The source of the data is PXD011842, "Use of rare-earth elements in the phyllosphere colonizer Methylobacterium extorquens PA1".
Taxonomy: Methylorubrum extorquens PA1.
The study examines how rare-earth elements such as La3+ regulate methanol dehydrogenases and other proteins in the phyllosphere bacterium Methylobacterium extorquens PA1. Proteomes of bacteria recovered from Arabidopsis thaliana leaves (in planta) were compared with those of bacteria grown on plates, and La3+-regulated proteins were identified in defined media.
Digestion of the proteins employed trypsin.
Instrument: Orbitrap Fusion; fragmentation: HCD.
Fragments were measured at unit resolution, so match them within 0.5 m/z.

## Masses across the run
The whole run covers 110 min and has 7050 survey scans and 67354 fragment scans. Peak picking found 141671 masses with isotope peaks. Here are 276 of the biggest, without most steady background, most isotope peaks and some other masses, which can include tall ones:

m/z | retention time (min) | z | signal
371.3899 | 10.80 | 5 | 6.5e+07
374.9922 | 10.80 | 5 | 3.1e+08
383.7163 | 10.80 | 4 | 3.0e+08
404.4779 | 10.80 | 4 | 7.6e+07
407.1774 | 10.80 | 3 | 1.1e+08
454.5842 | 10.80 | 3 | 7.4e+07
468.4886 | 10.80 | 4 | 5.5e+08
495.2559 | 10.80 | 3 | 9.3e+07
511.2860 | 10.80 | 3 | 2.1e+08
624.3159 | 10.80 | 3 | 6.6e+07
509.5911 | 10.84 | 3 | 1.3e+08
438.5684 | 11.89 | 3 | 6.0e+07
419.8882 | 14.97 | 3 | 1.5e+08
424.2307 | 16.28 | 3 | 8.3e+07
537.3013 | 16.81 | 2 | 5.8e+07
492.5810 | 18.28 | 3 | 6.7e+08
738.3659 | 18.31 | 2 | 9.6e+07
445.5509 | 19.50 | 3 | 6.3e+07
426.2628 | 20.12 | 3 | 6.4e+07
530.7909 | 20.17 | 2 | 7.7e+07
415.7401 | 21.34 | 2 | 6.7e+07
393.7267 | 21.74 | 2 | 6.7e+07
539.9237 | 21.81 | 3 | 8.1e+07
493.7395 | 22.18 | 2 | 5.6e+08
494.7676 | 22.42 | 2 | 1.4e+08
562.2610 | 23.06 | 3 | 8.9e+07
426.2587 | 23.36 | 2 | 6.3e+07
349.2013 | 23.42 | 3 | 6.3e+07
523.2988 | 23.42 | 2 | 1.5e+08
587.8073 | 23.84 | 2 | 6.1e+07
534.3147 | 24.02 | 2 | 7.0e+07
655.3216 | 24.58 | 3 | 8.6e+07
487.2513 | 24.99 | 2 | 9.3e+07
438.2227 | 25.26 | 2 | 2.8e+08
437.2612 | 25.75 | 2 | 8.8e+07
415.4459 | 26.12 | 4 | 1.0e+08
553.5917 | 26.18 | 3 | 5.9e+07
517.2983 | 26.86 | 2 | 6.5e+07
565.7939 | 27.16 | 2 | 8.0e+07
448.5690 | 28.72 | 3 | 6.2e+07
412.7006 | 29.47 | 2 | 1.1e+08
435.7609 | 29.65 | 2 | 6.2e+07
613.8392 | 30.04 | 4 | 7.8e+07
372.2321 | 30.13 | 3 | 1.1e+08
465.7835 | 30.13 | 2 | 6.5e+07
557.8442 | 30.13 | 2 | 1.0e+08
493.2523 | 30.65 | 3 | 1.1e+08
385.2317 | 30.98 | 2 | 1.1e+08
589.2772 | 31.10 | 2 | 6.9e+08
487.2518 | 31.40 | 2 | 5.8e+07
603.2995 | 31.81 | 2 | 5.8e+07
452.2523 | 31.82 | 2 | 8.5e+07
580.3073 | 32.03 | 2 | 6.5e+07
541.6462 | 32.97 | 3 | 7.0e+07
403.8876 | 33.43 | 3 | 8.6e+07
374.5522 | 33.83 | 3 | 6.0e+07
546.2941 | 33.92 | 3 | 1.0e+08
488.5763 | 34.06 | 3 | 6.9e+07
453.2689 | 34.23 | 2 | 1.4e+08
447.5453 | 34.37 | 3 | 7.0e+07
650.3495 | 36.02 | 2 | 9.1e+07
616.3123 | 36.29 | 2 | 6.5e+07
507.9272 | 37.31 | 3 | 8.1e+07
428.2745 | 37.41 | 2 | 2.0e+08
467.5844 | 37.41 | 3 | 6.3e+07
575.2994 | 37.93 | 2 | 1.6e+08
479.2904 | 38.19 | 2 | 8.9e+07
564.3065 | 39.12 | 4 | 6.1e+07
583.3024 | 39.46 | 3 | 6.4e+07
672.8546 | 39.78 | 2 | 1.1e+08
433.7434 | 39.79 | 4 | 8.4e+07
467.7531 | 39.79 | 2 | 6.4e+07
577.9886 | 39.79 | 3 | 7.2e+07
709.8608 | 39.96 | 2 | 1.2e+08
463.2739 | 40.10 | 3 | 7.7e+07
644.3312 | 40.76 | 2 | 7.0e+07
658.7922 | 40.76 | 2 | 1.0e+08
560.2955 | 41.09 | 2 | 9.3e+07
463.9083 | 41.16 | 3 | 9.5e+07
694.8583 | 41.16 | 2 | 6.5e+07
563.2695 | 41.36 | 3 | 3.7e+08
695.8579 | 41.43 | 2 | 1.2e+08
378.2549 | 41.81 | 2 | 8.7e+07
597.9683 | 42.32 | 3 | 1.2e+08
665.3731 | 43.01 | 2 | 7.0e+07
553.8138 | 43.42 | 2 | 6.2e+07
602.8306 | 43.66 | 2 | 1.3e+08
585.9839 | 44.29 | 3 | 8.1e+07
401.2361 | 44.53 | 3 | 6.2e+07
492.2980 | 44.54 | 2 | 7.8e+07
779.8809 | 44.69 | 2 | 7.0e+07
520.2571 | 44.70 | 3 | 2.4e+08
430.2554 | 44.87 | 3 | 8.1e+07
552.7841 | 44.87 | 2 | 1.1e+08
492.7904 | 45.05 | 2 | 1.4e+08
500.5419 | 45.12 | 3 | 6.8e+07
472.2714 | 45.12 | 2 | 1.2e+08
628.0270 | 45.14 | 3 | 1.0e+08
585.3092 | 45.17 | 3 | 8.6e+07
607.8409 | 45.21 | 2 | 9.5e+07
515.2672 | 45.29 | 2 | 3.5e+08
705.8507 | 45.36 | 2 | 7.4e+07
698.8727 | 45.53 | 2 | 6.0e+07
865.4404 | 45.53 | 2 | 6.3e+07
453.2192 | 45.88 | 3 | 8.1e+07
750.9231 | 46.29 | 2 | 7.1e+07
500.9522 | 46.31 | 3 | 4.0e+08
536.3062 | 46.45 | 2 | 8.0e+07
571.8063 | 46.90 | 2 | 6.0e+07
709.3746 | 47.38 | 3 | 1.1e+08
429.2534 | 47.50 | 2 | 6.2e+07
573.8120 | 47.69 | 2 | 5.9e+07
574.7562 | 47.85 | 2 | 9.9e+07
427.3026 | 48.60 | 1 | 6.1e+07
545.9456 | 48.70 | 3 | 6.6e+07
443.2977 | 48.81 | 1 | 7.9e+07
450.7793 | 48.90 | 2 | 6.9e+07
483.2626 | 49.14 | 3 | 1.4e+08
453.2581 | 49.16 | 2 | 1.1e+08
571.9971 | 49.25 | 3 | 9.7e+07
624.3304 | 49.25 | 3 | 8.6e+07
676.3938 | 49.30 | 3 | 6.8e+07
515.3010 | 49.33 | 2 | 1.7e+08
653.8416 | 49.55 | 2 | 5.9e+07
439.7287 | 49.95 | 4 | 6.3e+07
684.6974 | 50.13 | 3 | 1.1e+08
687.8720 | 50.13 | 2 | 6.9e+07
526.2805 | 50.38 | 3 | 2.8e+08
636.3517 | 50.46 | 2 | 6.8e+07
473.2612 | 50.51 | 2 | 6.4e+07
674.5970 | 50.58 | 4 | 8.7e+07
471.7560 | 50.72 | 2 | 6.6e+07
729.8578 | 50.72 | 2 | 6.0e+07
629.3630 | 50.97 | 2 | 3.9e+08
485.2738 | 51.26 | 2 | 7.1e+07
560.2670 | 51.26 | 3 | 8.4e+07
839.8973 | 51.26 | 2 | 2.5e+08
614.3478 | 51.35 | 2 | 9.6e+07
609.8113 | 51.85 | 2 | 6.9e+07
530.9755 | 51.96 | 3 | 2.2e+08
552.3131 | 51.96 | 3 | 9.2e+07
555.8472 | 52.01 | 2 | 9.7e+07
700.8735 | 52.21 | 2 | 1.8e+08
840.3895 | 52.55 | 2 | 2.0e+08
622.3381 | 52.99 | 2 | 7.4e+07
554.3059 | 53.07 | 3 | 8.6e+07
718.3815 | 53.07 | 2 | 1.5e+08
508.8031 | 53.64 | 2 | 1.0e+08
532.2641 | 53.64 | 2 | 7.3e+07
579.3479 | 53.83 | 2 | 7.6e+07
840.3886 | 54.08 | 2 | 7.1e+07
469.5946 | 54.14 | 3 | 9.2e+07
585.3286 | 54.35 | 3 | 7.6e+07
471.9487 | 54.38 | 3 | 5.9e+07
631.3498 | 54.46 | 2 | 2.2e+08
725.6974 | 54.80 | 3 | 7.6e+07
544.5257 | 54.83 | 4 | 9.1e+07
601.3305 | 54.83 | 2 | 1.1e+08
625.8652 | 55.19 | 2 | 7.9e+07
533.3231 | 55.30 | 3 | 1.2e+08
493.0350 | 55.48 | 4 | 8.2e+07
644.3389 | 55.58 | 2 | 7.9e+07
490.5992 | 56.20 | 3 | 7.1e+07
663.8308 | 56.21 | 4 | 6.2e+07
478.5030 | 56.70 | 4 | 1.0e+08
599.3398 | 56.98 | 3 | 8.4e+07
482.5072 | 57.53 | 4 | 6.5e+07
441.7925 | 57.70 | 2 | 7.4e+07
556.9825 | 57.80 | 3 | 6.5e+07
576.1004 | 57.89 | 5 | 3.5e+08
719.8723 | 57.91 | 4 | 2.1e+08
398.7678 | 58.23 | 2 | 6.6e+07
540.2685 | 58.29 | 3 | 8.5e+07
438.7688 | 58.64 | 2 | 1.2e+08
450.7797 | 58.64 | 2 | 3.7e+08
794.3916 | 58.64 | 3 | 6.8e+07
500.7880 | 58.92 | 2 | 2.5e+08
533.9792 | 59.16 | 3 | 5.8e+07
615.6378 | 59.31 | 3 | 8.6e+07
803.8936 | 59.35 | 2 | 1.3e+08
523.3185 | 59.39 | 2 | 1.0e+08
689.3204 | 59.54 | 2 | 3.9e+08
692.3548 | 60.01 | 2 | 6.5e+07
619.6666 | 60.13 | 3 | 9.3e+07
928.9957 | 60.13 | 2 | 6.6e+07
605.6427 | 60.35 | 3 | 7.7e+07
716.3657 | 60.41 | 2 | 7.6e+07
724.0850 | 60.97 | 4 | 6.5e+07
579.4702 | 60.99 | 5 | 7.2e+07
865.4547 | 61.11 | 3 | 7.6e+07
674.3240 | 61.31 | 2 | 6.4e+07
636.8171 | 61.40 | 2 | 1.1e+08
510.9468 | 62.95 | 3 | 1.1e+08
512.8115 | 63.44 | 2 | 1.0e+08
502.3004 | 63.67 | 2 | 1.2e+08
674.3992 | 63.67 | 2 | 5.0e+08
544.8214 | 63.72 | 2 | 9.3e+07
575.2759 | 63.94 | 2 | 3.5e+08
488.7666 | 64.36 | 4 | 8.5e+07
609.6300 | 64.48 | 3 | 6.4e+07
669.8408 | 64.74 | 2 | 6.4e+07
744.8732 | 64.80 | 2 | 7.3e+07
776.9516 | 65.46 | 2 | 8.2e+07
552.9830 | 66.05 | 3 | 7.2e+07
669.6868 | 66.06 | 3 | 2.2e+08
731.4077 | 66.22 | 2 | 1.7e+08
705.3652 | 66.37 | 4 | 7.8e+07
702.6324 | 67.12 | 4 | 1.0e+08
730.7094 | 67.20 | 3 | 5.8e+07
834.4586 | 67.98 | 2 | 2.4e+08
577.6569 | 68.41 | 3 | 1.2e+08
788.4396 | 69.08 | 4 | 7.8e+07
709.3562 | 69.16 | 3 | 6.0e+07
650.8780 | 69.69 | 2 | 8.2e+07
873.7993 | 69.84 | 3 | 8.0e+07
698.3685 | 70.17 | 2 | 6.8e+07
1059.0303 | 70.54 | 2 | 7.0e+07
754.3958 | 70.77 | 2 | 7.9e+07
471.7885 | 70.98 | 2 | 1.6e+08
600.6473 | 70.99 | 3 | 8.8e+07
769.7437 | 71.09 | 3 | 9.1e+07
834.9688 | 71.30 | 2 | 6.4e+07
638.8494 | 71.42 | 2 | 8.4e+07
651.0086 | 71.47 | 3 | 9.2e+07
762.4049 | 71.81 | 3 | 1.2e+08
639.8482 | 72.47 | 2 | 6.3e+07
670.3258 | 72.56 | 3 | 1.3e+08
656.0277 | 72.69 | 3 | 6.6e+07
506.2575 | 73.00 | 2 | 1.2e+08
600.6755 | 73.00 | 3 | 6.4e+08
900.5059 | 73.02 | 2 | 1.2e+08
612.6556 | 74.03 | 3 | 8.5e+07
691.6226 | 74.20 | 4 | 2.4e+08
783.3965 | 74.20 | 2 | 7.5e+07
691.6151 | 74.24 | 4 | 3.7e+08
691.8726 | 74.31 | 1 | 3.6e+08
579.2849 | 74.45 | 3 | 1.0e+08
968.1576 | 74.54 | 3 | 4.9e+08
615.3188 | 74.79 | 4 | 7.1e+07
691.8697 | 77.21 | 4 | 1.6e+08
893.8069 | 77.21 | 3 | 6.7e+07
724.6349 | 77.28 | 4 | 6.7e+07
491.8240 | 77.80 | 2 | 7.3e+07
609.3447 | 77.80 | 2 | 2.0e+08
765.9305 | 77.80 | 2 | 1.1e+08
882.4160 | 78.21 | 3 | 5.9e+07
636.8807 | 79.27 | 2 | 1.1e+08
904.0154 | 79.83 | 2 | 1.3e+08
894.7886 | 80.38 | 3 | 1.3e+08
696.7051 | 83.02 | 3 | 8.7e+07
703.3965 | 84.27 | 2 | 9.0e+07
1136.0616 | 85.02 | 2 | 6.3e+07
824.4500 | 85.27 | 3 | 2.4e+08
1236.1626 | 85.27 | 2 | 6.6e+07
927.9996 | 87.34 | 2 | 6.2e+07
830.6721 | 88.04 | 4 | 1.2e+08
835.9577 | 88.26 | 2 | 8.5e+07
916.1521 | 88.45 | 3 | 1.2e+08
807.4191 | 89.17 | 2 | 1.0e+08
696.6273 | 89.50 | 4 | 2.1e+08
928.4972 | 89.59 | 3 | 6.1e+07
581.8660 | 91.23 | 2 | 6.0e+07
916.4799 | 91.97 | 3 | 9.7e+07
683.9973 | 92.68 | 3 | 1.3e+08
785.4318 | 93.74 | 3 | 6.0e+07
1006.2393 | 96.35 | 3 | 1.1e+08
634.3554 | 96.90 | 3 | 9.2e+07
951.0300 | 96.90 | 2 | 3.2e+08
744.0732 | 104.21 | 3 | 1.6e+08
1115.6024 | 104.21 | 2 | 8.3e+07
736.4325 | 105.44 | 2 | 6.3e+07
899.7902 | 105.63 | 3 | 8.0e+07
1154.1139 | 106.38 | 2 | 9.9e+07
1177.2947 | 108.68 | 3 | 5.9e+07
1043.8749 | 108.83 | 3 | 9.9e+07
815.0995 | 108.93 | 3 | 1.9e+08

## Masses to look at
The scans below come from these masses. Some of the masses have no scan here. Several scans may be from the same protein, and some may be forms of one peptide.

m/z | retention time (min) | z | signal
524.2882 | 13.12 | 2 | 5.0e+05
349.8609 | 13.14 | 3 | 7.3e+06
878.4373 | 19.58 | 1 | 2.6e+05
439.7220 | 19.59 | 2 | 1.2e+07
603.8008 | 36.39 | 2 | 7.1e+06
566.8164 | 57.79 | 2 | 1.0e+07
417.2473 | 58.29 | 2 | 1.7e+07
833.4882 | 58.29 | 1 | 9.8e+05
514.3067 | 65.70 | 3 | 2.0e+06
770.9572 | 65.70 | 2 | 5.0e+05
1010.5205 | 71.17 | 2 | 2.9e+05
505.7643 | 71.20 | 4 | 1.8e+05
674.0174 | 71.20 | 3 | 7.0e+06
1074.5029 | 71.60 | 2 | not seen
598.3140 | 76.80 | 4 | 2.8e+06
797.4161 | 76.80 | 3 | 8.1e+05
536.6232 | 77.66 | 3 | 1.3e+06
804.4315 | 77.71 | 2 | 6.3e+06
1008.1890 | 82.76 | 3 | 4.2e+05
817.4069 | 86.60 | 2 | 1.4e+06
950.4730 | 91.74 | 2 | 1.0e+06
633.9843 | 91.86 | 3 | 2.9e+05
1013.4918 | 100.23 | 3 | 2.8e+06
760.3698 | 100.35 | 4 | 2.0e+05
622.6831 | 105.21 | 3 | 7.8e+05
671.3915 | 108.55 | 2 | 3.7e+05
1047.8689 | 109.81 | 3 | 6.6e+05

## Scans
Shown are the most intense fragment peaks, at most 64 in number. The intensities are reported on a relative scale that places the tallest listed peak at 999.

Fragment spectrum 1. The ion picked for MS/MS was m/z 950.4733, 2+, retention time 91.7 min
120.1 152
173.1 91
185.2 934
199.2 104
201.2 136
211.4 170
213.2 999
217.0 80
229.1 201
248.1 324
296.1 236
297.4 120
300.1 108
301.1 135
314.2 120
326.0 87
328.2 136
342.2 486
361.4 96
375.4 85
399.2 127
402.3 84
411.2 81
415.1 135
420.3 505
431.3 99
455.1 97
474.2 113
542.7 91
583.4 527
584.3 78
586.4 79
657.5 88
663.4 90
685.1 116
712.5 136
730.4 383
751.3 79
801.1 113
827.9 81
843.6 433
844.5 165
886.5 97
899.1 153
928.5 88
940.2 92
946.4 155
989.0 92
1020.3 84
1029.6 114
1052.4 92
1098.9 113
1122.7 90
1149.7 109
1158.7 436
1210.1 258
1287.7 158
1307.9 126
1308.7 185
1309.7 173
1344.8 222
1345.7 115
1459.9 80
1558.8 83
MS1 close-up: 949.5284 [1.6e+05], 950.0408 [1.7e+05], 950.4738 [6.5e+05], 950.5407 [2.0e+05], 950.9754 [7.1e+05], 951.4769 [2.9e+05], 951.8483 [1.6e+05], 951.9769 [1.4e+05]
Putative peptide: LVEVDGEEWLFYTATK, secure
From: Acyl CoA:acetate/3-ketoacid CoA transferase (KEC54_11815, A0A1P8QV87, Methylorubrum extorquens)
Peak annotations: imm F = 120.1; a2 = 185.2; b2 = 213.2; y2 = 248.1; a3 = 314.2; b3 = 342.2; y4-H2O = 402.3; y4 = 420.3; y5 = 583.4; y5 13C = 584.3; y6-H2O = 712.5; y6 = 730.4; y7 = 843.6; y8 = 1029.6; y9 = 1158.7; y10 = 1287.7; y11 = 1344.8; y11 13C = 1345.7; y12 = 1459.9; y13 = 1558.8

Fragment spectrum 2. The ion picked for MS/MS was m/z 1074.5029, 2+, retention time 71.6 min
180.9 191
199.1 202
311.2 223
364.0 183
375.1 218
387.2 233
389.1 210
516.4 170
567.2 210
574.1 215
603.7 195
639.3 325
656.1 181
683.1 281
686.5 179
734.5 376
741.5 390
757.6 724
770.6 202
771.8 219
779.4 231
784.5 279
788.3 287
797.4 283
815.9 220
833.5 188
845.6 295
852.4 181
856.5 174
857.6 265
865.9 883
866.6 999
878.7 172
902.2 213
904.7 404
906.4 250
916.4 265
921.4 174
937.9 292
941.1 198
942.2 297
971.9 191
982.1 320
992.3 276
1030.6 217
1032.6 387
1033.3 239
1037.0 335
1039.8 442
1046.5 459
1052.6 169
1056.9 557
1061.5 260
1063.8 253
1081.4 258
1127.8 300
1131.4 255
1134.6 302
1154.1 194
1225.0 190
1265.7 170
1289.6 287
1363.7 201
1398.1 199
Putative peptide: MPGTAALQIMADDETGELER, uncertain
From: Uncharacterized protein (KEC54_01540, A0AAX3WIW9, Methylorubrum extorquens), if the peptide is right
Peak annotations: b4 = 387.2; b8 = 770.6; y7 = 833.5; b9-NH3 = 866.6; y10 = 1134.6; y11 = 1265.7

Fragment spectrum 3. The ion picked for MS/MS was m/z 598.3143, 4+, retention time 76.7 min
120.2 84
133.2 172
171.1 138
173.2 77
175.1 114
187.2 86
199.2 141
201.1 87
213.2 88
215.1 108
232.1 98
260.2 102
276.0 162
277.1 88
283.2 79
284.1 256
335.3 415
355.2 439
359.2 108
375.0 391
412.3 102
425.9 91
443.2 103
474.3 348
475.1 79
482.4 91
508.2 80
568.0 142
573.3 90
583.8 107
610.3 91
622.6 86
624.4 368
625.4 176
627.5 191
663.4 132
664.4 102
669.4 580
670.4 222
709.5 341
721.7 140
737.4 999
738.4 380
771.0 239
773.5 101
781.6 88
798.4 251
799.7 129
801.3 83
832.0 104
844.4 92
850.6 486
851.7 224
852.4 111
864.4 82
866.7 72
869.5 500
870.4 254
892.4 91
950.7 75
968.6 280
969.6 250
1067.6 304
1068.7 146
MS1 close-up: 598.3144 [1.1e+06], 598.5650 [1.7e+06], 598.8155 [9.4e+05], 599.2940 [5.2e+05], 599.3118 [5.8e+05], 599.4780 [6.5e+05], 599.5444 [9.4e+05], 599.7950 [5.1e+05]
Putative peptide: DVRVPGILVDC(cam)VVVAEPEMHR, secure
From: Acyl CoA:acetate/3-ketoacid CoA transferase (KEC54_11815, A0A1P8QV87, Methylorubrum extorquens)
Peak annotations: y1 = 175.1; a2 = 187.2; b2 = 215.1; y5 2+ = 335.3; b8 2+ = 425.9; y3 = 443.2; b6 = 624.4; b6 13C = 625.4; y5 = 669.4; y5 13C = 670.4; a7 = 709.5; y12 2+ = 721.7; b7 = 737.4; b7 13C = 738.4; y13 2+ = 771.0; y6 = 798.4; b8 = 850.6; b8 13C = 851.7; y7 = 869.5; y7 13C = 870.4; y8-H2O = 950.7; y8 = 968.6; y9 = 1067.6; y9 13C = 1068.7

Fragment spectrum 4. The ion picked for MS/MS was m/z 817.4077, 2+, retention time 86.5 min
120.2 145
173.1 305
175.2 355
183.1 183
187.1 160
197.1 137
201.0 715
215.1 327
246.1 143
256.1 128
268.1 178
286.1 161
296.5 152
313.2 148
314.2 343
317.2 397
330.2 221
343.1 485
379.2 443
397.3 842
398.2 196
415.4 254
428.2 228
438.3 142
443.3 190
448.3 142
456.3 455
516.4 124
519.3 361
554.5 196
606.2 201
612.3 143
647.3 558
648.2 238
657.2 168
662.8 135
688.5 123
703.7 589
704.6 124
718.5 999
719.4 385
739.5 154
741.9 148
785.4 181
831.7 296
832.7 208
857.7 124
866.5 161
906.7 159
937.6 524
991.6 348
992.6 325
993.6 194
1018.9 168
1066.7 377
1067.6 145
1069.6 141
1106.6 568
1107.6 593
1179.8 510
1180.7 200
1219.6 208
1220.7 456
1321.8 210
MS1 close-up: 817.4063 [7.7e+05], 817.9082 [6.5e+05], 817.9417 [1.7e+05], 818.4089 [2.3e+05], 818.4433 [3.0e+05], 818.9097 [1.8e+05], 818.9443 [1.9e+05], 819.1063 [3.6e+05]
Putative peptide: EALTLDC(cam)LAQAMAAR, secure
From: Acyl CoA:acetate/3-ketoacid CoA transferase (KEC54_11815, A0A1P8QV87, Methylorubrum extorquens)
Peak annotations: a2 = 173.1; y1 = 175.2; b2-H2O = 183.1; b2 = 201.0; y2 = 246.1; a3 = 286.1; b3 = 314.2; y3 = 317.2; b4-H2O = 397.3; b4-H2O 13C = 398.2; y4 = 448.3; y5 = 519.3; y6 = 647.3; y6 13C = 648.2; y7 = 718.5; y7 13C = 719.4; b7-H2O = 785.4; y9 = 991.6; y10 = 1106.6; y11 = 1219.6

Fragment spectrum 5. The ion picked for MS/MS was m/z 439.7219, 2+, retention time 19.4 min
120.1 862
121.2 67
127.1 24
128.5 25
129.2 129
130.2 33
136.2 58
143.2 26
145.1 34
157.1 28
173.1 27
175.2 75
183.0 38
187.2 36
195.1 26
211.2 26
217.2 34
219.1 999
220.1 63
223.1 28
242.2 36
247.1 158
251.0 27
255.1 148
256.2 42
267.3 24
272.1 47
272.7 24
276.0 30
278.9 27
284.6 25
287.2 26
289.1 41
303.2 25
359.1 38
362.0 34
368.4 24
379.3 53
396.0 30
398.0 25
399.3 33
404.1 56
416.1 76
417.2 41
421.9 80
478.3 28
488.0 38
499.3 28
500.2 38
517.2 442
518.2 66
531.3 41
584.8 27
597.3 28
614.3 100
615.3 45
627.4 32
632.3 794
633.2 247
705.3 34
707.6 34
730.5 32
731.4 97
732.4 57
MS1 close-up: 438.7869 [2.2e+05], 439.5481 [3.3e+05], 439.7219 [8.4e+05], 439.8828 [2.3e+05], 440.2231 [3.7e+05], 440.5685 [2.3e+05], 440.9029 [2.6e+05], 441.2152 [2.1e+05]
Putative peptide: FVDTGSPR, secure
From: Acyl CoA:acetate/3-ketoacid CoA transferase (KEC54_11815, A0A1P8QV87, Methylorubrum extorquens)
Peak annotations: y1 = 175.2; a2 = 219.1; b2 = 247.1; y2-NH3 = 255.1; y2 = 272.1; y3 = 359.1; b3 = 362.0; y4 = 416.1; y5-H2O = 499.3; y5 = 517.2; y5 13C = 518.2; y6-H2O = 614.3; y6 = 632.3; y6 13C = 633.2; y7 = 731.4; y7 13C = 732.4

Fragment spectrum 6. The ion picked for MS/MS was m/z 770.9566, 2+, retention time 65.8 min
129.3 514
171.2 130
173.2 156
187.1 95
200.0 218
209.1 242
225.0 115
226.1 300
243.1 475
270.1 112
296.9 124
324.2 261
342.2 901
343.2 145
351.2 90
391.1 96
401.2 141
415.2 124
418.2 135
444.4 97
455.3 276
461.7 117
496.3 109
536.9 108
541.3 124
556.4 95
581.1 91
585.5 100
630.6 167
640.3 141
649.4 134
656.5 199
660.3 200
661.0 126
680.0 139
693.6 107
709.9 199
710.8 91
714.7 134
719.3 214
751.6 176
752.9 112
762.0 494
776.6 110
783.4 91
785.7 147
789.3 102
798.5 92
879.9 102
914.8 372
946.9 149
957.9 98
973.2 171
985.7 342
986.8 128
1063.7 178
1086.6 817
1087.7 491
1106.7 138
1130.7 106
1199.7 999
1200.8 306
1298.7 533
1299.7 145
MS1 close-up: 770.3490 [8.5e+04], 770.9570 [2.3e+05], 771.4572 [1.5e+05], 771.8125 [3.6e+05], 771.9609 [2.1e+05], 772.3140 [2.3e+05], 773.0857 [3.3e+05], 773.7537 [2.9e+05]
Putative peptide: NKVITAEEAIALIR, secure
From: Acyl CoA:acetate/3-ketoacid CoA transferase (KEC54_11815, A0A1P8QV87, Methylorubrum extorquens)
Peak annotations: b2-NH3 = 226.1; b2 = 243.1; y2-H2O = 270.1; b3-H2O = 324.2; b3 = 342.2; y3 = 401.2; b4 = 455.3; b5 = 556.4; y5 = 585.5; y6 = 656.5; precursor-H2O 2+ = 762.0; y7 = 785.7; y9 = 985.7; y9 13C = 986.8; y10 = 1086.6; y10 13C = 1087.7; y11 = 1199.7; y11 13C = 1200.8; y12 = 1298.7; y12 13C = 1299.7

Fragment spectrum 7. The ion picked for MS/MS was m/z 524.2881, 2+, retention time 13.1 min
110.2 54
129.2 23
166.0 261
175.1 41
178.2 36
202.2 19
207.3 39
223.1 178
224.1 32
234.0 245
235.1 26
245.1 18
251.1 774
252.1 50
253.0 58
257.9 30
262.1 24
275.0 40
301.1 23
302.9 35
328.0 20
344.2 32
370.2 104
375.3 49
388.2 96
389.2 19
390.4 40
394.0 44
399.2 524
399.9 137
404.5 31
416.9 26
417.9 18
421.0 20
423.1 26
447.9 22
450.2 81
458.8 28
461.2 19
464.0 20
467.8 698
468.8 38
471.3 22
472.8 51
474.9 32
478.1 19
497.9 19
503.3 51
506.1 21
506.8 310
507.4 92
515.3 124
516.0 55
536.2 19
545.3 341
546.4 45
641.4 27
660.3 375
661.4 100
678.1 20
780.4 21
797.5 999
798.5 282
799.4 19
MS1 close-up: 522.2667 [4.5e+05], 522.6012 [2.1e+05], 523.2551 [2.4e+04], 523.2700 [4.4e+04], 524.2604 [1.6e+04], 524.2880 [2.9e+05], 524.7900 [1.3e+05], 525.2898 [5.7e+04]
Putative peptide: LHHDGLLSR, secure
From: Acyl CoA:acetate/3-ketoacid CoA transferase (KEC54_11815, A0A1P8QV87, Methylorubrum extorquens)
Peak annotations: imm H = 110.2; y1 = 175.1; a2 = 223.1; b2 = 251.1; y2 = 262.1; b3-H2O = 370.2; y3 = 375.3; b3 = 388.2; b3 13C = 389.2; y7 2+ = 399.2; y8 2+ = 467.8; y4-NH3 = 471.3; b4 = 503.3; precursor-H2O 2+ = 515.3; y5 = 545.3; y5 13C = 546.4; y6 = 660.3; y6 13C = 661.4; y7-NH3 = 780.4; y7 = 797.5; y7 13C = 798.5

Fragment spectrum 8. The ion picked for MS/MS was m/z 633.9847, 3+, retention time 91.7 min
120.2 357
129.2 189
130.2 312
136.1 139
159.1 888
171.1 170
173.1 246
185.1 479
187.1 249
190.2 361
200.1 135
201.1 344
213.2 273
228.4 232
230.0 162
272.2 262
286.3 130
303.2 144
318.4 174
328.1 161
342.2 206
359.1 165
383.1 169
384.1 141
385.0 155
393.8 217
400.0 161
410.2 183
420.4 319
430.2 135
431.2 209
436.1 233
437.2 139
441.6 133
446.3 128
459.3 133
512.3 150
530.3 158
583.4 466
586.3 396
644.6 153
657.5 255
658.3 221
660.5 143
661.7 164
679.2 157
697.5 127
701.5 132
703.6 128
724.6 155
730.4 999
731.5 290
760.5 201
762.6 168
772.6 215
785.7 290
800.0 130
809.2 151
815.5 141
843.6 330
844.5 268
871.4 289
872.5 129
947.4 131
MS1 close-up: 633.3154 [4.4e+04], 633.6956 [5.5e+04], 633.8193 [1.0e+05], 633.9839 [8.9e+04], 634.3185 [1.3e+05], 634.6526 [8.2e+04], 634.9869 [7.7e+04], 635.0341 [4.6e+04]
The same neutral mass as scan 1, at another charge and at about the same time. Shared peaks include scan 1's b2, b3, y4, y5, y6 and y7.
Putative peptide: LVEVDGEEWLFYTATK, secure
From: Acyl CoA:acetate/3-ketoacid CoA transferase (KEC54_11815, A0A1P8QV87, Methylorubrum extorquens)
Peak annotations: imm F = 120.2; y1-H2O = 129.2; y1-NH3 = 130.2; imm Y = 136.1; imm W = 159.1; a2 = 185.1; b2 = 213.2; b3 = 342.2; y4 = 420.4; y5 = 583.4; y10 2+ = 644.6; y6 = 730.4; y6 13C = 731.5; y7 = 843.6; b8 = 871.4; b8 13C = 872.5

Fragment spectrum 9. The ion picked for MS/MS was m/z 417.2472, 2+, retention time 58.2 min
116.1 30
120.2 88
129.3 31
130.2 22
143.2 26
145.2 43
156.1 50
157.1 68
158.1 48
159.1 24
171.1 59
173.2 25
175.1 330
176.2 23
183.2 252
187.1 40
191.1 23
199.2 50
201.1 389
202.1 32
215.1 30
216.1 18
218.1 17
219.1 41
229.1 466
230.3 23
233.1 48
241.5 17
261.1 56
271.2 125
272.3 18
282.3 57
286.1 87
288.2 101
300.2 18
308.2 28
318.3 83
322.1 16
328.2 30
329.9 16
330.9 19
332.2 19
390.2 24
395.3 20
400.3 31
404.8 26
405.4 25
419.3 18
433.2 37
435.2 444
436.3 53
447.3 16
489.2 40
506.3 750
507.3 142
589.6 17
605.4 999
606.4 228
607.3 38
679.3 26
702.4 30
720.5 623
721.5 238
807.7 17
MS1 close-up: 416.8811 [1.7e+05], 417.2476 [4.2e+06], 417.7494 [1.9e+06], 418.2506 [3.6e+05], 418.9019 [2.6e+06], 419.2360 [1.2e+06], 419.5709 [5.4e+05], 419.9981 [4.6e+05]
Putative peptide: IDVAFIR, secure
From: Acyl CoA:acetate/3-ketoacid CoA transferase (KEC54_11815, A0A1P8QV87, Methylorubrum extorquens)
Peak annotations: imm F = 120.2; y1-H2O = 157.1; y1 = 175.1; a2 = 201.1; b2 = 229.1; y2-NH3 = 271.2; y2 = 288.2; a3 = 300.2; b3 = 328.2; y3 = 435.2; y3 13C = 436.3; y4-NH3 = 489.2; y4 = 506.3; y4 13C = 507.3; y5 = 605.4; y5 13C = 606.4; y6-H2O = 702.4; y6 = 720.5; y6 13C = 721.5

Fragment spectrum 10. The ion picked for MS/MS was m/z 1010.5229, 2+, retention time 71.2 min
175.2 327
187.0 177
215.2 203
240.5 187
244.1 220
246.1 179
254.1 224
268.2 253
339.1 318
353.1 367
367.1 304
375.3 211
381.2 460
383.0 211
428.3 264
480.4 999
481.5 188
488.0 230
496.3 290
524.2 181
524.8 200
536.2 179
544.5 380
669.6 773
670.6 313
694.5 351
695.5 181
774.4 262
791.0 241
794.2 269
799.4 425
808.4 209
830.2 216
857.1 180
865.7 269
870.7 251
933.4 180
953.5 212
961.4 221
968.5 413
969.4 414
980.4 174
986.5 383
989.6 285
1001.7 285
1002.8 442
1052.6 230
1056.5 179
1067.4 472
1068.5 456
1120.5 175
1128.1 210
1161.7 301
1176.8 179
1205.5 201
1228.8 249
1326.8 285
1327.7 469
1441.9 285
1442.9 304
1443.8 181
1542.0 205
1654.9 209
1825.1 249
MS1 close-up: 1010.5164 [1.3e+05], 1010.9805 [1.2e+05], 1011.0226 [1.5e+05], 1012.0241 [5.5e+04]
Compared with scan 3, the neutral mass is about 370.20 Da lighter. The peaks in common include scan 3's y1, y5, y8 and y9. Shifted by that mass: scan 3's b6 to 254.1 (b3 here), b7 to 367.1 (b4 here), b8 to 480.4 (b5 here).
Putative peptide: VPGILVDC(cam)VVVAEPEMHR, secure
From: Acyl CoA:acetate/3-ketoacid CoA transferase (KEC54_11815, A0A1P8QV87, Methylorubrum extorquens)
Peak annotations: y1 = 175.2; b3 = 254.1; b4 = 367.1; b5 = 480.4; b5 13C = 481.5; y5 = 669.6; y5 13C = 670.6; b7 = 694.5; b7 13C = 695.5; b9 = 953.5; y17 2+ = 961.4; y8 = 968.5; precursor-H2O 2+ = 1001.7; b10 = 1052.6; y9 = 1067.4; y11 = 1326.8; y12 = 1441.9; y12 13C = 1442.9

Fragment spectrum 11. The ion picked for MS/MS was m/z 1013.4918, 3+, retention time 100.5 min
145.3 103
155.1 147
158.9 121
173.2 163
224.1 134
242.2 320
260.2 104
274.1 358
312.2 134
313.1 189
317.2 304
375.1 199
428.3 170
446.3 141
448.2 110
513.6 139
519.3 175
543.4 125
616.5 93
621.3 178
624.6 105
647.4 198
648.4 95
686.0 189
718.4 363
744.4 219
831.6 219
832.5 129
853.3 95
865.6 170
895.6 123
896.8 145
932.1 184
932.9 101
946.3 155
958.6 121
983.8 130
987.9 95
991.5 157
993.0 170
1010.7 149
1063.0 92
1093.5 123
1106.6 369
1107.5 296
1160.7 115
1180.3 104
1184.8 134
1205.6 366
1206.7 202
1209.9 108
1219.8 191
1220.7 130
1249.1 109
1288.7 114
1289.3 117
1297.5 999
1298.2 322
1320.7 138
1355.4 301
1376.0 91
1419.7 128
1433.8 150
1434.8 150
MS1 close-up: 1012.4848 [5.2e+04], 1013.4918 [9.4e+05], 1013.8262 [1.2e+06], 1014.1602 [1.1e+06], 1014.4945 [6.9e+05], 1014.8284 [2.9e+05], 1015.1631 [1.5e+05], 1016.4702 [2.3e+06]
Against scan 4, this peptide measures about 1404.65 Da heavier. The peaks in common include that scan's y3, y4, y5, y6, y7, y9, y10 and y11.
Putative peptide: ATSADPSGNLSFEKEALTLDC(cam)LAQAMAAR, secure
From: Acyl CoA:acetate/3-ketoacid CoA transferase (KEC54_11815, A0A1P8QV87, Methylorubrum extorquens)
Peak annotations: b2-H2O = 155.1; b2 = 173.2; b3-H2O = 242.2; b3 = 260.2; b4-H2O = 313.1; y3 = 317.2; b5-H2O = 428.3; b5 = 446.3; y4 = 448.2; y5 = 519.3; b6 = 543.4; y6 = 647.4; y6 13C = 648.4; y7 = 718.4; y8 = 831.6; y8 13C = 832.5; y17 2+ = 946.3; y9 = 991.5; y18-H2O 2+ = 1010.7; y19 2+ = 1063.0; y10 = 1106.6; y10 13C = 1107.5; y11 = 1219.8; y11 13C = 1220.7; y24 2+ = 1297.5; y12 = 1320.7; y13 or y27 2+ = 1433.8

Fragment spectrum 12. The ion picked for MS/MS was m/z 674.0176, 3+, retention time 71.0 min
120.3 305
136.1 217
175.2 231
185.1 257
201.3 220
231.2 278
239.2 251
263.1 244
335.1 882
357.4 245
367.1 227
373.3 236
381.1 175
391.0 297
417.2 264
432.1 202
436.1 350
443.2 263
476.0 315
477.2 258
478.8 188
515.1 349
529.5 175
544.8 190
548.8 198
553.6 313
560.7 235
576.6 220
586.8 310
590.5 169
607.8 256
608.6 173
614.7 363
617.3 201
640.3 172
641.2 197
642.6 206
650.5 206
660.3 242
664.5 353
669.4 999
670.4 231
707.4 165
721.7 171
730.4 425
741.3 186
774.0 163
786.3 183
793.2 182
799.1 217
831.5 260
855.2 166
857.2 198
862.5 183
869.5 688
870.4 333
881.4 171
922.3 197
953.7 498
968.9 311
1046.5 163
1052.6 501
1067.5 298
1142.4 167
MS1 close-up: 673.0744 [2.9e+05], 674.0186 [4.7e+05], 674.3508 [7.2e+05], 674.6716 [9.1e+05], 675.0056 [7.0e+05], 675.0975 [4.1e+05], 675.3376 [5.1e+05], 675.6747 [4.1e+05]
Same neutral mass as scan 10, in a different charge state and at about the same time. The peaks in common include that scan's b4, b9, b10, y1, y5 and y9.
Putative peptide: VPGILVDC(cam)VVVAEPEMHR, probable
From: Acyl CoA:acetate/3-ketoacid CoA transferase (KEC54_11815, A0A1P8QV87, Methylorubrum extorquens)
Peak annotations: y1 = 175.2; b4 = 367.1; y3 = 443.2; b11 2+ = 576.6; y17 3+ = 641.2; y5 = 669.4; y5 13C = 670.4; y12 2+ = 721.7; b16 2+ = 855.2; y7 = 869.5; y7 13C = 870.4; b9 = 953.7; b10 = 1052.6; y9 = 1067.5

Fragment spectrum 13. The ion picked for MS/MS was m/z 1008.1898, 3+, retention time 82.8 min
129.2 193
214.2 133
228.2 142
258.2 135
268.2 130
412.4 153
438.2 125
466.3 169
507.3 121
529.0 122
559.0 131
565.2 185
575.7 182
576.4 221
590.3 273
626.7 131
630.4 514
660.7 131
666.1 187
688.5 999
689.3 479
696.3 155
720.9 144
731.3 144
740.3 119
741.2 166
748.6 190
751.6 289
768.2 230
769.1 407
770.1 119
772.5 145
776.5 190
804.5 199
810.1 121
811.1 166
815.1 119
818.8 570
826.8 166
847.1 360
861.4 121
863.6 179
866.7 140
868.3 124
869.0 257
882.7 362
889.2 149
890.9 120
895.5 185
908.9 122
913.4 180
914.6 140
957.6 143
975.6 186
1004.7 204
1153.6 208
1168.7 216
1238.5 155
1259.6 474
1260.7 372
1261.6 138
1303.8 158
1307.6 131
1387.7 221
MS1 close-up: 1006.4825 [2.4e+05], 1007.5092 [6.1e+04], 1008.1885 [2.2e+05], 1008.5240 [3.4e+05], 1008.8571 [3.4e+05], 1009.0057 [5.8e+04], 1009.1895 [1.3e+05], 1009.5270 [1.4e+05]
Putative peptide: RAAFELPPN(deam)GVVNLGVGAPEGISSVANEEK, probable
From: Acyl CoA:acetate/3-ketoacid CoA transferase (KEC54_11815, A0A1P8QV87, Methylorubrum extorquens)
Peak annotations: a1 or y1-H2O = 129.2; b2 = 228.2; y2-H2O = 258.2; y5 = 590.3; y12 2+ = 630.4; y13 2+ = 666.1; b6 = 688.5; b15 2+ = 769.1; y16 2+ = 772.5; y7 = 776.5; b16 2+ = 818.8; b17 2+ = 847.1; y8 = 863.6; b18 2+ or b8 = 882.7; y21-H2O 2+ = 1004.7; b11 = 1153.6; y12 = 1259.6; y12 13C = 1260.7; y14 = 1387.7

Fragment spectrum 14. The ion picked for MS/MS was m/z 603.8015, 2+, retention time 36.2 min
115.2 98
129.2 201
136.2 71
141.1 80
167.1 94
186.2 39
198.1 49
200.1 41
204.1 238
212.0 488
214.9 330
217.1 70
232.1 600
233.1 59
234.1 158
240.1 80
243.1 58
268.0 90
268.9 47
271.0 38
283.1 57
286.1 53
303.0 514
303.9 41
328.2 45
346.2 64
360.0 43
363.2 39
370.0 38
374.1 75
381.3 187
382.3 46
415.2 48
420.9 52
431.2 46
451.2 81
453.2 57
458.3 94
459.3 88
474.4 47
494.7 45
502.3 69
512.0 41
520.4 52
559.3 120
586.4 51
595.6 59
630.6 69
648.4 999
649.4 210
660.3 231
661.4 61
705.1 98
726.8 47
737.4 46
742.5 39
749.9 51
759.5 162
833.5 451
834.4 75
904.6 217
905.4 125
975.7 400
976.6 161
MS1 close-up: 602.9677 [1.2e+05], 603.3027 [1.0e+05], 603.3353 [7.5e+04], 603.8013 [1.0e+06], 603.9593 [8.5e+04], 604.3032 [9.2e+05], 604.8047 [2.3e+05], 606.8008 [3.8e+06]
Putative peptide: AC(cam)AAGQPGLFSK, secure
From: Acyl CoA:acetate/3-ketoacid CoA transferase (KEC54_11815, A0A1P8QV87, Methylorubrum extorquens)
Peak annotations: y1-H2O = 129.2; a2 = 204.1; y2-NH3 = 217.1; b2 = 232.1; y2 = 234.1; b3 = 303.0; a4 = 346.2; y3-H2O = 363.2; b4 = 374.1; y3 = 381.3; y3 13C = 382.3; b5 = 431.2; b6 = 559.3; y6 = 648.4; y6 13C = 649.4; y7-NH3 = 759.5; y8 = 833.5; y8 13C = 834.4; y9 = 904.6; y9 13C = 905.4; y10 = 975.7; y10 13C = 976.6

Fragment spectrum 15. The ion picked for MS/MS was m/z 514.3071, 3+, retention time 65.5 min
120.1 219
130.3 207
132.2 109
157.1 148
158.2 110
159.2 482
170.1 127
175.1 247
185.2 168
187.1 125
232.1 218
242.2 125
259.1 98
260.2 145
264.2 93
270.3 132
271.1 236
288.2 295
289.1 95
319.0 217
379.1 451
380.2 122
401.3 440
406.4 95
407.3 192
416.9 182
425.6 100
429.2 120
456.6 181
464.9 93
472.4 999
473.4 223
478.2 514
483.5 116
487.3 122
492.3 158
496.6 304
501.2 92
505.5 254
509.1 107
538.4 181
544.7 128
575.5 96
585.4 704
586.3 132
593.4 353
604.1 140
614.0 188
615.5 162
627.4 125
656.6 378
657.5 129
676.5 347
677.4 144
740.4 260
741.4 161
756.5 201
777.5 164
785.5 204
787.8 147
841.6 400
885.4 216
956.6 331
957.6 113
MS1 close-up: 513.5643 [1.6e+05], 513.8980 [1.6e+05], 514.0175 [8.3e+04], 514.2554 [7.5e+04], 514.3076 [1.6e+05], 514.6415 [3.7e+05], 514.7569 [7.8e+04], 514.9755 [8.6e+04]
The same neutral mass as scan 6, in a different charge state and at about the same time. The peaks in common include scan 6's y3, y5, y6 and y7.
Putative peptide: NKVITAEEAIALIR, secure
From: Acyl CoA:acetate/3-ketoacid CoA transferase (KEC54_11815, A0A1P8QV87, Methylorubrum extorquens)
Peak annotations: y1-H2O = 157.1; y1 = 175.1; y2 = 288.2; b7 2+ = 379.1; y3 = 401.3; y4 = 472.4; y4 13C = 473.4; y5 = 585.4; y5 13C = 586.3; b6 = 627.4; y6 = 656.6; y6 13C = 657.5; b7 = 756.5; y7 = 785.5; b8 = 885.4; b9 = 956.6; b9 13C = 957.6

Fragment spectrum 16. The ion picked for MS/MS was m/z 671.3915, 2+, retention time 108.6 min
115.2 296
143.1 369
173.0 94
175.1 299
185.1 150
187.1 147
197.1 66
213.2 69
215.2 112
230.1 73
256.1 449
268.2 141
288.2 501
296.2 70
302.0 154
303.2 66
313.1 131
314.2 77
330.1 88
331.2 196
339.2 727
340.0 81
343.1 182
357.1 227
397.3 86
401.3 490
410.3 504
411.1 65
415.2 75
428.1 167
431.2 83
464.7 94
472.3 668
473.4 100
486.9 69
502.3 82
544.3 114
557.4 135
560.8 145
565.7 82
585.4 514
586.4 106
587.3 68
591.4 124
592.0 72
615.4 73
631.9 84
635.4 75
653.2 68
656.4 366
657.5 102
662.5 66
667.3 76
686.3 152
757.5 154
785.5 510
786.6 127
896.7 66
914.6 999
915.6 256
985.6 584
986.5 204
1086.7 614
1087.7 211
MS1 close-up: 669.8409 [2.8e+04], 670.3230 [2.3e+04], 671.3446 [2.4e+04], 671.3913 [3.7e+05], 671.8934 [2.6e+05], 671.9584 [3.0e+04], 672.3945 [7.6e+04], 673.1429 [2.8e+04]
Relative to scan 6, this peptide measures about 199.13 Da lighter. Shared peaks include that scan's y3, y5, y6, y7, y9 and y10. Moved by the same mass: that scan's b3 to 143.1 (b1 here), b4 to 256.1 (b2 here), b5 to 357.1 (b3 here).
Putative peptide: (carb)-VITAEEAIALIR, probable
From: Acyl CoA:acetate/3-ketoacid CoA transferase (KEC54_11815, A0A1P8QV87, Methylorubrum extorquens)
Peak annotations: a1 = 115.2; b1 = 143.1; y1 = 175.1; b2 = 256.1; y2 = 288.2; b3-H2O = 339.2; b3 = 357.1; y3 = 401.3; b4-H2O = 410.3; b4-H2O 13C = 411.1; b4 = 428.1; y4 = 472.3; y4 13C = 473.4; y10 2+ = 544.3; b5 = 557.4; y5 = 585.4; y5 13C = 586.4; y6 = 656.4; y6 13C = 657.5; precursor-H2O 2+ = 662.5; b6 = 686.3; b7 = 757.5; y7 = 785.5; y7 13C = 786.6; y8 = 914.6; y8 13C = 915.6; y9 = 985.6; y9 13C = 986.5; y10 = 1086.7; y10 13C = 1087.7

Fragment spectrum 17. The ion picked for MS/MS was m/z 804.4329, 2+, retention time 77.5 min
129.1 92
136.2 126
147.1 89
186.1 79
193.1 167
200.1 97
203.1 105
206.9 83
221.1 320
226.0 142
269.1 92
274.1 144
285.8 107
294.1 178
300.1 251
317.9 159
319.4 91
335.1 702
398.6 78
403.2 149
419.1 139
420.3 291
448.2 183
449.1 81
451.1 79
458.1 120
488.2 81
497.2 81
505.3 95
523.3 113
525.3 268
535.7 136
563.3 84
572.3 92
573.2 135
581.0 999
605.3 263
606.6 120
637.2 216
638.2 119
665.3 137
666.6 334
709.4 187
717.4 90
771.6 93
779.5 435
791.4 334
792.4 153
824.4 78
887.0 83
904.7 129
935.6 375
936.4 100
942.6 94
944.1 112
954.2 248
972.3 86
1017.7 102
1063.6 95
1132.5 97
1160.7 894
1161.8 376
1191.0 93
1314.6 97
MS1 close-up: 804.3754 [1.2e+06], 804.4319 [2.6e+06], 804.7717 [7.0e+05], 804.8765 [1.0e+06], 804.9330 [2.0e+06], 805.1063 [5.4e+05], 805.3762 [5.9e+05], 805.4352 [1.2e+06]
Putative peptide: GYNLPQGVISQLYR, secure
From: Acyl CoA:acetate/3-ketoacid CoA transferase (KEC54_11815, A0A1P8QV87, Methylorubrum extorquens)
Peak annotations: imm Y = 136.2; a2 = 193.1; b2-H2O = 203.1; b2 = 221.1; b3 = 335.1; a4 = 420.3; b4 = 448.2; y3 = 451.1; y10 2+ = 581.0; y5 = 666.6; y6 = 779.5; y8 = 935.6; b9 = 942.6; y9 = 1063.6; y10 = 1160.7; y10 13C = 1161.8

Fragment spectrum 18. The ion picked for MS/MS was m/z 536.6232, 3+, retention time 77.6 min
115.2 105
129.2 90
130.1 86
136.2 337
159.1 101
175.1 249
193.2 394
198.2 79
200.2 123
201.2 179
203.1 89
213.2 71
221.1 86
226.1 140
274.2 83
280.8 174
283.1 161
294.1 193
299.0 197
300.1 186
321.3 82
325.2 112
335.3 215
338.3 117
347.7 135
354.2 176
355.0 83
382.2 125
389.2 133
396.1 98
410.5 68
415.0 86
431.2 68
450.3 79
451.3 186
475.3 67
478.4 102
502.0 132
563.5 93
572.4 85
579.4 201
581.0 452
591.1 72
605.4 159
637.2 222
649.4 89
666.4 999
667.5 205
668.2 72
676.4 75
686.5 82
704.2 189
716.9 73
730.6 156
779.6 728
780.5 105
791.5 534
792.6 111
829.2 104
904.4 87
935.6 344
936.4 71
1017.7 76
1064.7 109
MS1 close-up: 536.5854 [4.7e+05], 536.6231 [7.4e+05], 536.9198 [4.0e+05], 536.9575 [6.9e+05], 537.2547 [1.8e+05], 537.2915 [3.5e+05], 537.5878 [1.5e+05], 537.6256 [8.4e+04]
Same neutral mass as scan 17, at another charge and at about the same time. Recurring here: scan 17's b2, b3, y3, y5, y6, y8 and y10 2+.
Putative peptide: GYNLPQGVISQLYR, secure
From: Acyl CoA:acetate/3-ketoacid CoA transferase (KEC54_11815, A0A1P8QV87, Methylorubrum extorquens)
Peak annotations: imm Y = 136.2; y1 = 175.1; a2 = 193.2; b2-H2O = 203.1; b2 = 221.1; b3 = 335.3; y2 = 338.3; b4-NH3 = 431.2; y3 = 451.3; y4 = 579.4; y10 2+ = 581.0; y5-NH3 = 649.4; y5 = 666.4; y5 13C = 667.5; y6 = 779.6; y6 13C = 780.5; y8 = 935.6; y8 13C = 936.4

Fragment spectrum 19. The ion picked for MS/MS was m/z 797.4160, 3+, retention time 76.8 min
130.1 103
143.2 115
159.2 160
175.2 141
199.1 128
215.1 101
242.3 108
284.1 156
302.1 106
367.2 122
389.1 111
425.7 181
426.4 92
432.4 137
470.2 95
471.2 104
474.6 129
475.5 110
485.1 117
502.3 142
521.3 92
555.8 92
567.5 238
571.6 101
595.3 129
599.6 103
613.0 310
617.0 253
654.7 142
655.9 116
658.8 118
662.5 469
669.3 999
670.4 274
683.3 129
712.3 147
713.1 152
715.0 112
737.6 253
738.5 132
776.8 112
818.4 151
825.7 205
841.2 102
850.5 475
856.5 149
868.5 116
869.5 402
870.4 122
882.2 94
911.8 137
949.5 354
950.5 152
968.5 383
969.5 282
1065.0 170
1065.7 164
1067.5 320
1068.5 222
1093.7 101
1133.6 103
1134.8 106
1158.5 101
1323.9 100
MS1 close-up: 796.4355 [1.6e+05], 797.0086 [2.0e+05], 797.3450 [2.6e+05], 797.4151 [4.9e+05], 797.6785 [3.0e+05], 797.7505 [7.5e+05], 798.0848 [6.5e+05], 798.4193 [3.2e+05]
The same neutral mass as scan 3, at another charge and at about the same time. Shared peaks include that scan's b7, b8, b8 2+, y1, y5, y7, y8 and y9.
Putative peptide: DVRVPGILVDC(cam)VVVAEPEMHR, secure
From: Acyl CoA:acetate/3-ketoacid CoA transferase (KEC54_11815, A0A1P8QV87, Methylorubrum extorquens)
Peak annotations: y1 = 175.2; b2 = 215.1; b5 2+ = 284.1; b8 2+ = 425.7; b4 = 470.2; y8 2+ = 485.1; b5 = 567.5; b11 2+ = 613.0; b12 2+ = 662.5; y5 = 669.3; y5 13C = 670.4; b13 2+ or y12-H2O 2+ = 712.3; b7 = 737.6; b7 13C = 738.5; b8 = 850.5; y7 = 869.5; y7 13C = 870.4; b9 = 949.5; b9 13C = 950.5; y8 = 968.5; y8 13C = 969.5; y9 = 1067.5; y9 13C = 1068.5; b12 = 1323.9

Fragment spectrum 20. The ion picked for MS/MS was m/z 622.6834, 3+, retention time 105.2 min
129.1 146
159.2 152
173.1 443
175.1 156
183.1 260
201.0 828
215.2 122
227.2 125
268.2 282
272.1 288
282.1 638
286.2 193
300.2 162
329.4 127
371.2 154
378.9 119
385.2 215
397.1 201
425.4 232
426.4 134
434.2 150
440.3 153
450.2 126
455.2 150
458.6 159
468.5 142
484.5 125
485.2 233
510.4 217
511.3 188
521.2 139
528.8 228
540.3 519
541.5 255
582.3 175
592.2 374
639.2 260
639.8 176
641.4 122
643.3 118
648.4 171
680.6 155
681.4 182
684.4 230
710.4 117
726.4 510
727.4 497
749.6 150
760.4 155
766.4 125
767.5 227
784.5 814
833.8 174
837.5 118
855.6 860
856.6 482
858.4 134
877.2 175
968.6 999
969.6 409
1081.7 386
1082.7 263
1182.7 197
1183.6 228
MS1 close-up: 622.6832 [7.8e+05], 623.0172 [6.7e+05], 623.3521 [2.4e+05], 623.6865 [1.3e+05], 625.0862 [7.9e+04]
Putative peptide: LSVAEALTLLESVDLHR, secure
From: CinA family protein (KEC54_15775, A0AAX3WBM8, Methylorubrum extorquens)
Peak annotations: a2 = 173.1; y1 = 175.1; b2-H2O = 183.1; b2 = 201.0; a3 = 272.1; b3-H2O = 282.1; b3 = 300.2; b4 = 371.2; y3 = 425.4; y8 2+ = 485.2; y4 = 540.3; y10 2+ = 592.2; y5 = 639.2; y11 2+ = 648.4; b7 = 684.4; y6 = 726.4; b8-H2O = 767.5; y15 2+ = 833.8; y7-H2O or b16-H2O 2+ = 837.5; y7 = 855.6; y7 13C = 856.6; y16 2+ = 877.2; y8 = 968.6; y8 13C = 969.6; y9 = 1081.7; y9 13C = 1082.7; y10 = 1182.7

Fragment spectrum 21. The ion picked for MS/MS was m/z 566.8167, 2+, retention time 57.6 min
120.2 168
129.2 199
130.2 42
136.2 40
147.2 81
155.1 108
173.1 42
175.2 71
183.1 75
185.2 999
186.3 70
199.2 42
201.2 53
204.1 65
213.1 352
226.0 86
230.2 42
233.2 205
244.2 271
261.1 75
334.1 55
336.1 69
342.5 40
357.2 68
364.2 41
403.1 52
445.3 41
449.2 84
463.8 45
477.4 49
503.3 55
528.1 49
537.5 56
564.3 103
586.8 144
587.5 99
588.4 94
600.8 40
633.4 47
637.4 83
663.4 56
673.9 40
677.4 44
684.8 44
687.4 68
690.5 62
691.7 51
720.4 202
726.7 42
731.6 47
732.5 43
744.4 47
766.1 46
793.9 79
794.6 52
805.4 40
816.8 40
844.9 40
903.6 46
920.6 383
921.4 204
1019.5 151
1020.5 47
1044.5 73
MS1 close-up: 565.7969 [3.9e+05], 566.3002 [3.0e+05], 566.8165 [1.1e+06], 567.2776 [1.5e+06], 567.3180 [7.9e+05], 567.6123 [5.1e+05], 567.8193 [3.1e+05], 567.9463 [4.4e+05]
Putative peptide: IVDDGYLLPK, secure
From: Acyl CoA:acetate/3-ketoacid CoA transferase (KEC54_11815, A0A1P8QV87, Methylorubrum extorquens)
Peak annotations: y1-H2O = 129.2; imm Y = 136.2; y1 = 147.2; a2 = 185.2; b2 = 213.1; y2-H2O = 226.0; y2 = 244.2; y3 = 357.2; y5 = 633.4; b6 = 663.4; y6 = 690.5; y7 = 805.4; y8-NH3 = 903.6; y8 = 920.6; y8 13C = 921.4; y9 = 1019.5; y9 13C = 1020.5

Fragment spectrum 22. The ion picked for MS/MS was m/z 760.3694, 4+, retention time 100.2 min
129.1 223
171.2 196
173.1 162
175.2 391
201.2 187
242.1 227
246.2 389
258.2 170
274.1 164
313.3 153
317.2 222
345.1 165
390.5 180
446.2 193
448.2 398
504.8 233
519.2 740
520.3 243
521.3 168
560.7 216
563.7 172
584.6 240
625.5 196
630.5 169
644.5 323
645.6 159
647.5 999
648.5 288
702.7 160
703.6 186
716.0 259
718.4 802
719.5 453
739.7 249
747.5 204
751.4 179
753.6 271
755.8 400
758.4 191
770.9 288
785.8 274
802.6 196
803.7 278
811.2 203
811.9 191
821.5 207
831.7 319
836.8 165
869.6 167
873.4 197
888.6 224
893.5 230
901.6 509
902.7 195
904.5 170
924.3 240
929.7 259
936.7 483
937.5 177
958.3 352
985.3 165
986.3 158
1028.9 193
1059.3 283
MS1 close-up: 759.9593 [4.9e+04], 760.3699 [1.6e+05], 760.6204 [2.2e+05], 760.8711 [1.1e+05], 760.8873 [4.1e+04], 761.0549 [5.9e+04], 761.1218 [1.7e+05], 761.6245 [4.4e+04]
Same neutral mass as scan 11, in a different charge state and at about the same time. Shared peaks include scan 11's b2, b5, y3, y4, y5, y6, y7 and y8.
Putative peptide: ATSADPSGNLSFEKEALTLDC(cam)LAQAMAAR, probable
From: Acyl CoA:acetate/3-ketoacid CoA transferase (KEC54_11815, A0A1P8QV87, Methylorubrum extorquens)
Peak annotations: b2 = 173.1; y1 = 175.2; b3-H2O = 242.1; y2 = 246.2; b4-H2O = 313.3; y3 = 317.2; b5 = 446.2; y4 = 448.2; y5 = 519.2; y5 13C = 520.3; y6 = 647.5; y6 13C = 648.5; b14 2+ = 703.6; y7 = 718.4; y7 13C = 719.5; b16 2+ = 803.7; y8 = 831.7; b18-H2O 2+ = 901.6; b19-H2O 2+ = 958.3

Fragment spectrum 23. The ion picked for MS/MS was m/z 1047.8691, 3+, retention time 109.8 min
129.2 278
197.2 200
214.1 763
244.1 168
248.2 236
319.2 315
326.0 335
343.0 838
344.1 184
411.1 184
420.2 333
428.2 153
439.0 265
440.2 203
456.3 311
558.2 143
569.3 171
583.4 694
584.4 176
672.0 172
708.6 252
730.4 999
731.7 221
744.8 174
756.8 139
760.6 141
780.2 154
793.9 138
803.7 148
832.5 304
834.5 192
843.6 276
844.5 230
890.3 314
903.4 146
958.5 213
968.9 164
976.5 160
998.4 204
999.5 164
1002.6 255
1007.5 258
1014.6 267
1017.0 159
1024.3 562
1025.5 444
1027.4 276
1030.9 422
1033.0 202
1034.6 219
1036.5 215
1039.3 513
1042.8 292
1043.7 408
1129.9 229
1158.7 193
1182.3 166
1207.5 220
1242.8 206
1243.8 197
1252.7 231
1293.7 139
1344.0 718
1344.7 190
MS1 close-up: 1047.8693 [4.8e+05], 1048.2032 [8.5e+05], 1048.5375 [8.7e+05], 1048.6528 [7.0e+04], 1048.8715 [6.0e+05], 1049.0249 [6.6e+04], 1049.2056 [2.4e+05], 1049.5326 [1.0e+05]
Compared with scan 8, this peptide measures about 1241.65 Da heavier. Shared peaks include scan 8's y4, y5, y6 and y7.
Putative peptide: VNELTTEDIVKLVEVDGEEWLFYTATK, secure
From: Acyl CoA:acetate/3-ketoacid CoA transferase (KEC54_11815, A0A1P8QV87, Methylorubrum extorquens)
Peak annotations: b2-NH3 = 197.2; b2 = 214.1; y2 = 248.2; y3 = 319.2; b3 = 343.0; y4 = 420.2; b4 = 456.3; y5 = 583.4; y5 13C = 584.4; y6 = 730.4; y7 = 843.6; b9-NH3 = 998.4; b9-NH3 13C = 999.5; y17 2+ = 1014.6; y9 = 1158.7; y21 2+ or b11 = 1242.8; y23 2+ = 1344.0; y11 = 1344.7

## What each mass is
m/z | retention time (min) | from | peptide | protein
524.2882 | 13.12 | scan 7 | LHHDGLLSR | Acyl CoA:acetate/3-ketoacid CoA transferase (A0A1P8QV87)
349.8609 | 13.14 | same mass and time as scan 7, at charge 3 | LHHDGLLSR | Acyl CoA:acetate/3-ketoacid CoA transferase (A0A1P8QV87)
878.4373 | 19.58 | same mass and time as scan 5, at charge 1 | FVDTGSPR | Acyl CoA:acetate/3-ketoacid CoA transferase (A0A1P8QV87)
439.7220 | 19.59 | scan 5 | FVDTGSPR | Acyl CoA:acetate/3-ketoacid CoA transferase (A0A1P8QV87)
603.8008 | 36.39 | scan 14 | AC(cam)AAGQPGLFSK | Acyl CoA:acetate/3-ketoacid CoA transferase (A0A1P8QV87)
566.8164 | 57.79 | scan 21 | IVDDGYLLPK | Acyl CoA:acetate/3-ketoacid CoA transferase (A0A1P8QV87)
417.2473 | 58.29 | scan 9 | IDVAFIR | Acyl CoA:acetate/3-ketoacid CoA transferase (A0A1P8QV87)
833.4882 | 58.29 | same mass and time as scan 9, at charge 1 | IDVAFIR | Acyl CoA:acetate/3-ketoacid CoA transferase (A0A1P8QV87)
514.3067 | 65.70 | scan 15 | NKVITAEEAIALIR | Acyl CoA:acetate/3-ketoacid CoA transferase (A0A1P8QV87)
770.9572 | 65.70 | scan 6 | NKVITAEEAIALIR | Acyl CoA:acetate/3-ketoacid CoA transferase (A0A1P8QV87)
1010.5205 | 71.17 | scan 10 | VPGILVDC(cam)VVVAEPEMHR | Acyl CoA:acetate/3-ketoacid CoA transferase (A0A1P8QV87)
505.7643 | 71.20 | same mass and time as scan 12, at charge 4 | VPGILVDC(cam)VVVAEPEMHR | Acyl CoA:acetate/3-ketoacid CoA transferase (A0A1P8QV87)
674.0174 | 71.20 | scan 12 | VPGILVDC(cam)VVVAEPEMHR | Acyl CoA:acetate/3-ketoacid CoA transferase (A0A1P8QV87)
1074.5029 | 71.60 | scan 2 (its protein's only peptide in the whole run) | MPGTAALQIMADDETGELER (only a guess) | Uncharacterized protein (A0AAX3WIW9), if the peptide is right (rests on one peptide)
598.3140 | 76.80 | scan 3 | DVRVPGILVDC(cam)VVVAEPEMHR | Acyl CoA:acetate/3-ketoacid CoA transferase (A0A1P8QV87)
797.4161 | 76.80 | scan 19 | DVRVPGILVDC(cam)VVVAEPEMHR | Acyl CoA:acetate/3-ketoacid CoA transferase (A0A1P8QV87)
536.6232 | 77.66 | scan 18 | GYNLPQGVISQLYR | Acyl CoA:acetate/3-ketoacid CoA transferase (A0A1P8QV87)
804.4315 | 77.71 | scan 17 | GYNLPQGVISQLYR | Acyl CoA:acetate/3-ketoacid CoA transferase (A0A1P8QV87)
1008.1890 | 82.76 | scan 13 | RAAFELPPN(deam)GVVNLGVGAPEGISSVANEEK | Acyl CoA:acetate/3-ketoacid CoA transferase (A0A1P8QV87)
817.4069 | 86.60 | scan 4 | EALTLDC(cam)LAQAMAAR | Acyl CoA:acetate/3-ketoacid CoA transferase (A0A1P8QV87)
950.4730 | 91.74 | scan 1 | LVEVDGEEWLFYTATK | Acyl CoA:acetate/3-ketoacid CoA transferase (A0A1P8QV87)
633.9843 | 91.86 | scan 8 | LVEVDGEEWLFYTATK | Acyl CoA:acetate/3-ketoacid CoA transferase (A0A1P8QV87)
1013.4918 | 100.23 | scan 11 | ATSADPSGNLSFEKEALTLDC(cam)LAQAMAAR | Acyl CoA:acetate/3-ketoacid CoA transferase (A0A1P8QV87)
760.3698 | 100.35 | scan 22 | ATSADPSGNLSFEKEALTLDC(cam)LAQAMAAR | Acyl CoA:acetate/3-ketoacid CoA transferase (A0A1P8QV87)
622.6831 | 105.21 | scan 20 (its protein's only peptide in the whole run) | LSVAEALTLLESVDLHR | CinA family protein (A0AAX3WBM8) (rests on one peptide)
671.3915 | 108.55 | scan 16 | (carb)-VITAEEAIALIR | Acyl CoA:acetate/3-ketoacid CoA transferase (A0A1P8QV87)
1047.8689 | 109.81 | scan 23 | VNELTTEDIVKLVEVDGEEWLFYTATK | Acyl CoA:acetate/3-ketoacid CoA transferase (A0A1P8QV87)

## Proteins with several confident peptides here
- Scans 1, 3, 4, 5, 6, 7, 8, 9, 10, 11, 12, 13, 14, 15, 16, 17, 18, 19, 21, 22 and 23: 15 peptides of Acyl CoA:acetate/3-ketoacid CoA transferase (KEC54_11815, A0A1P8QV87, Methylorubrum extorquens). These scans cover residues 4-17, 44-51, 72-80, 103-128, 144-206, 219-249 and 285-314 of its 660 residues.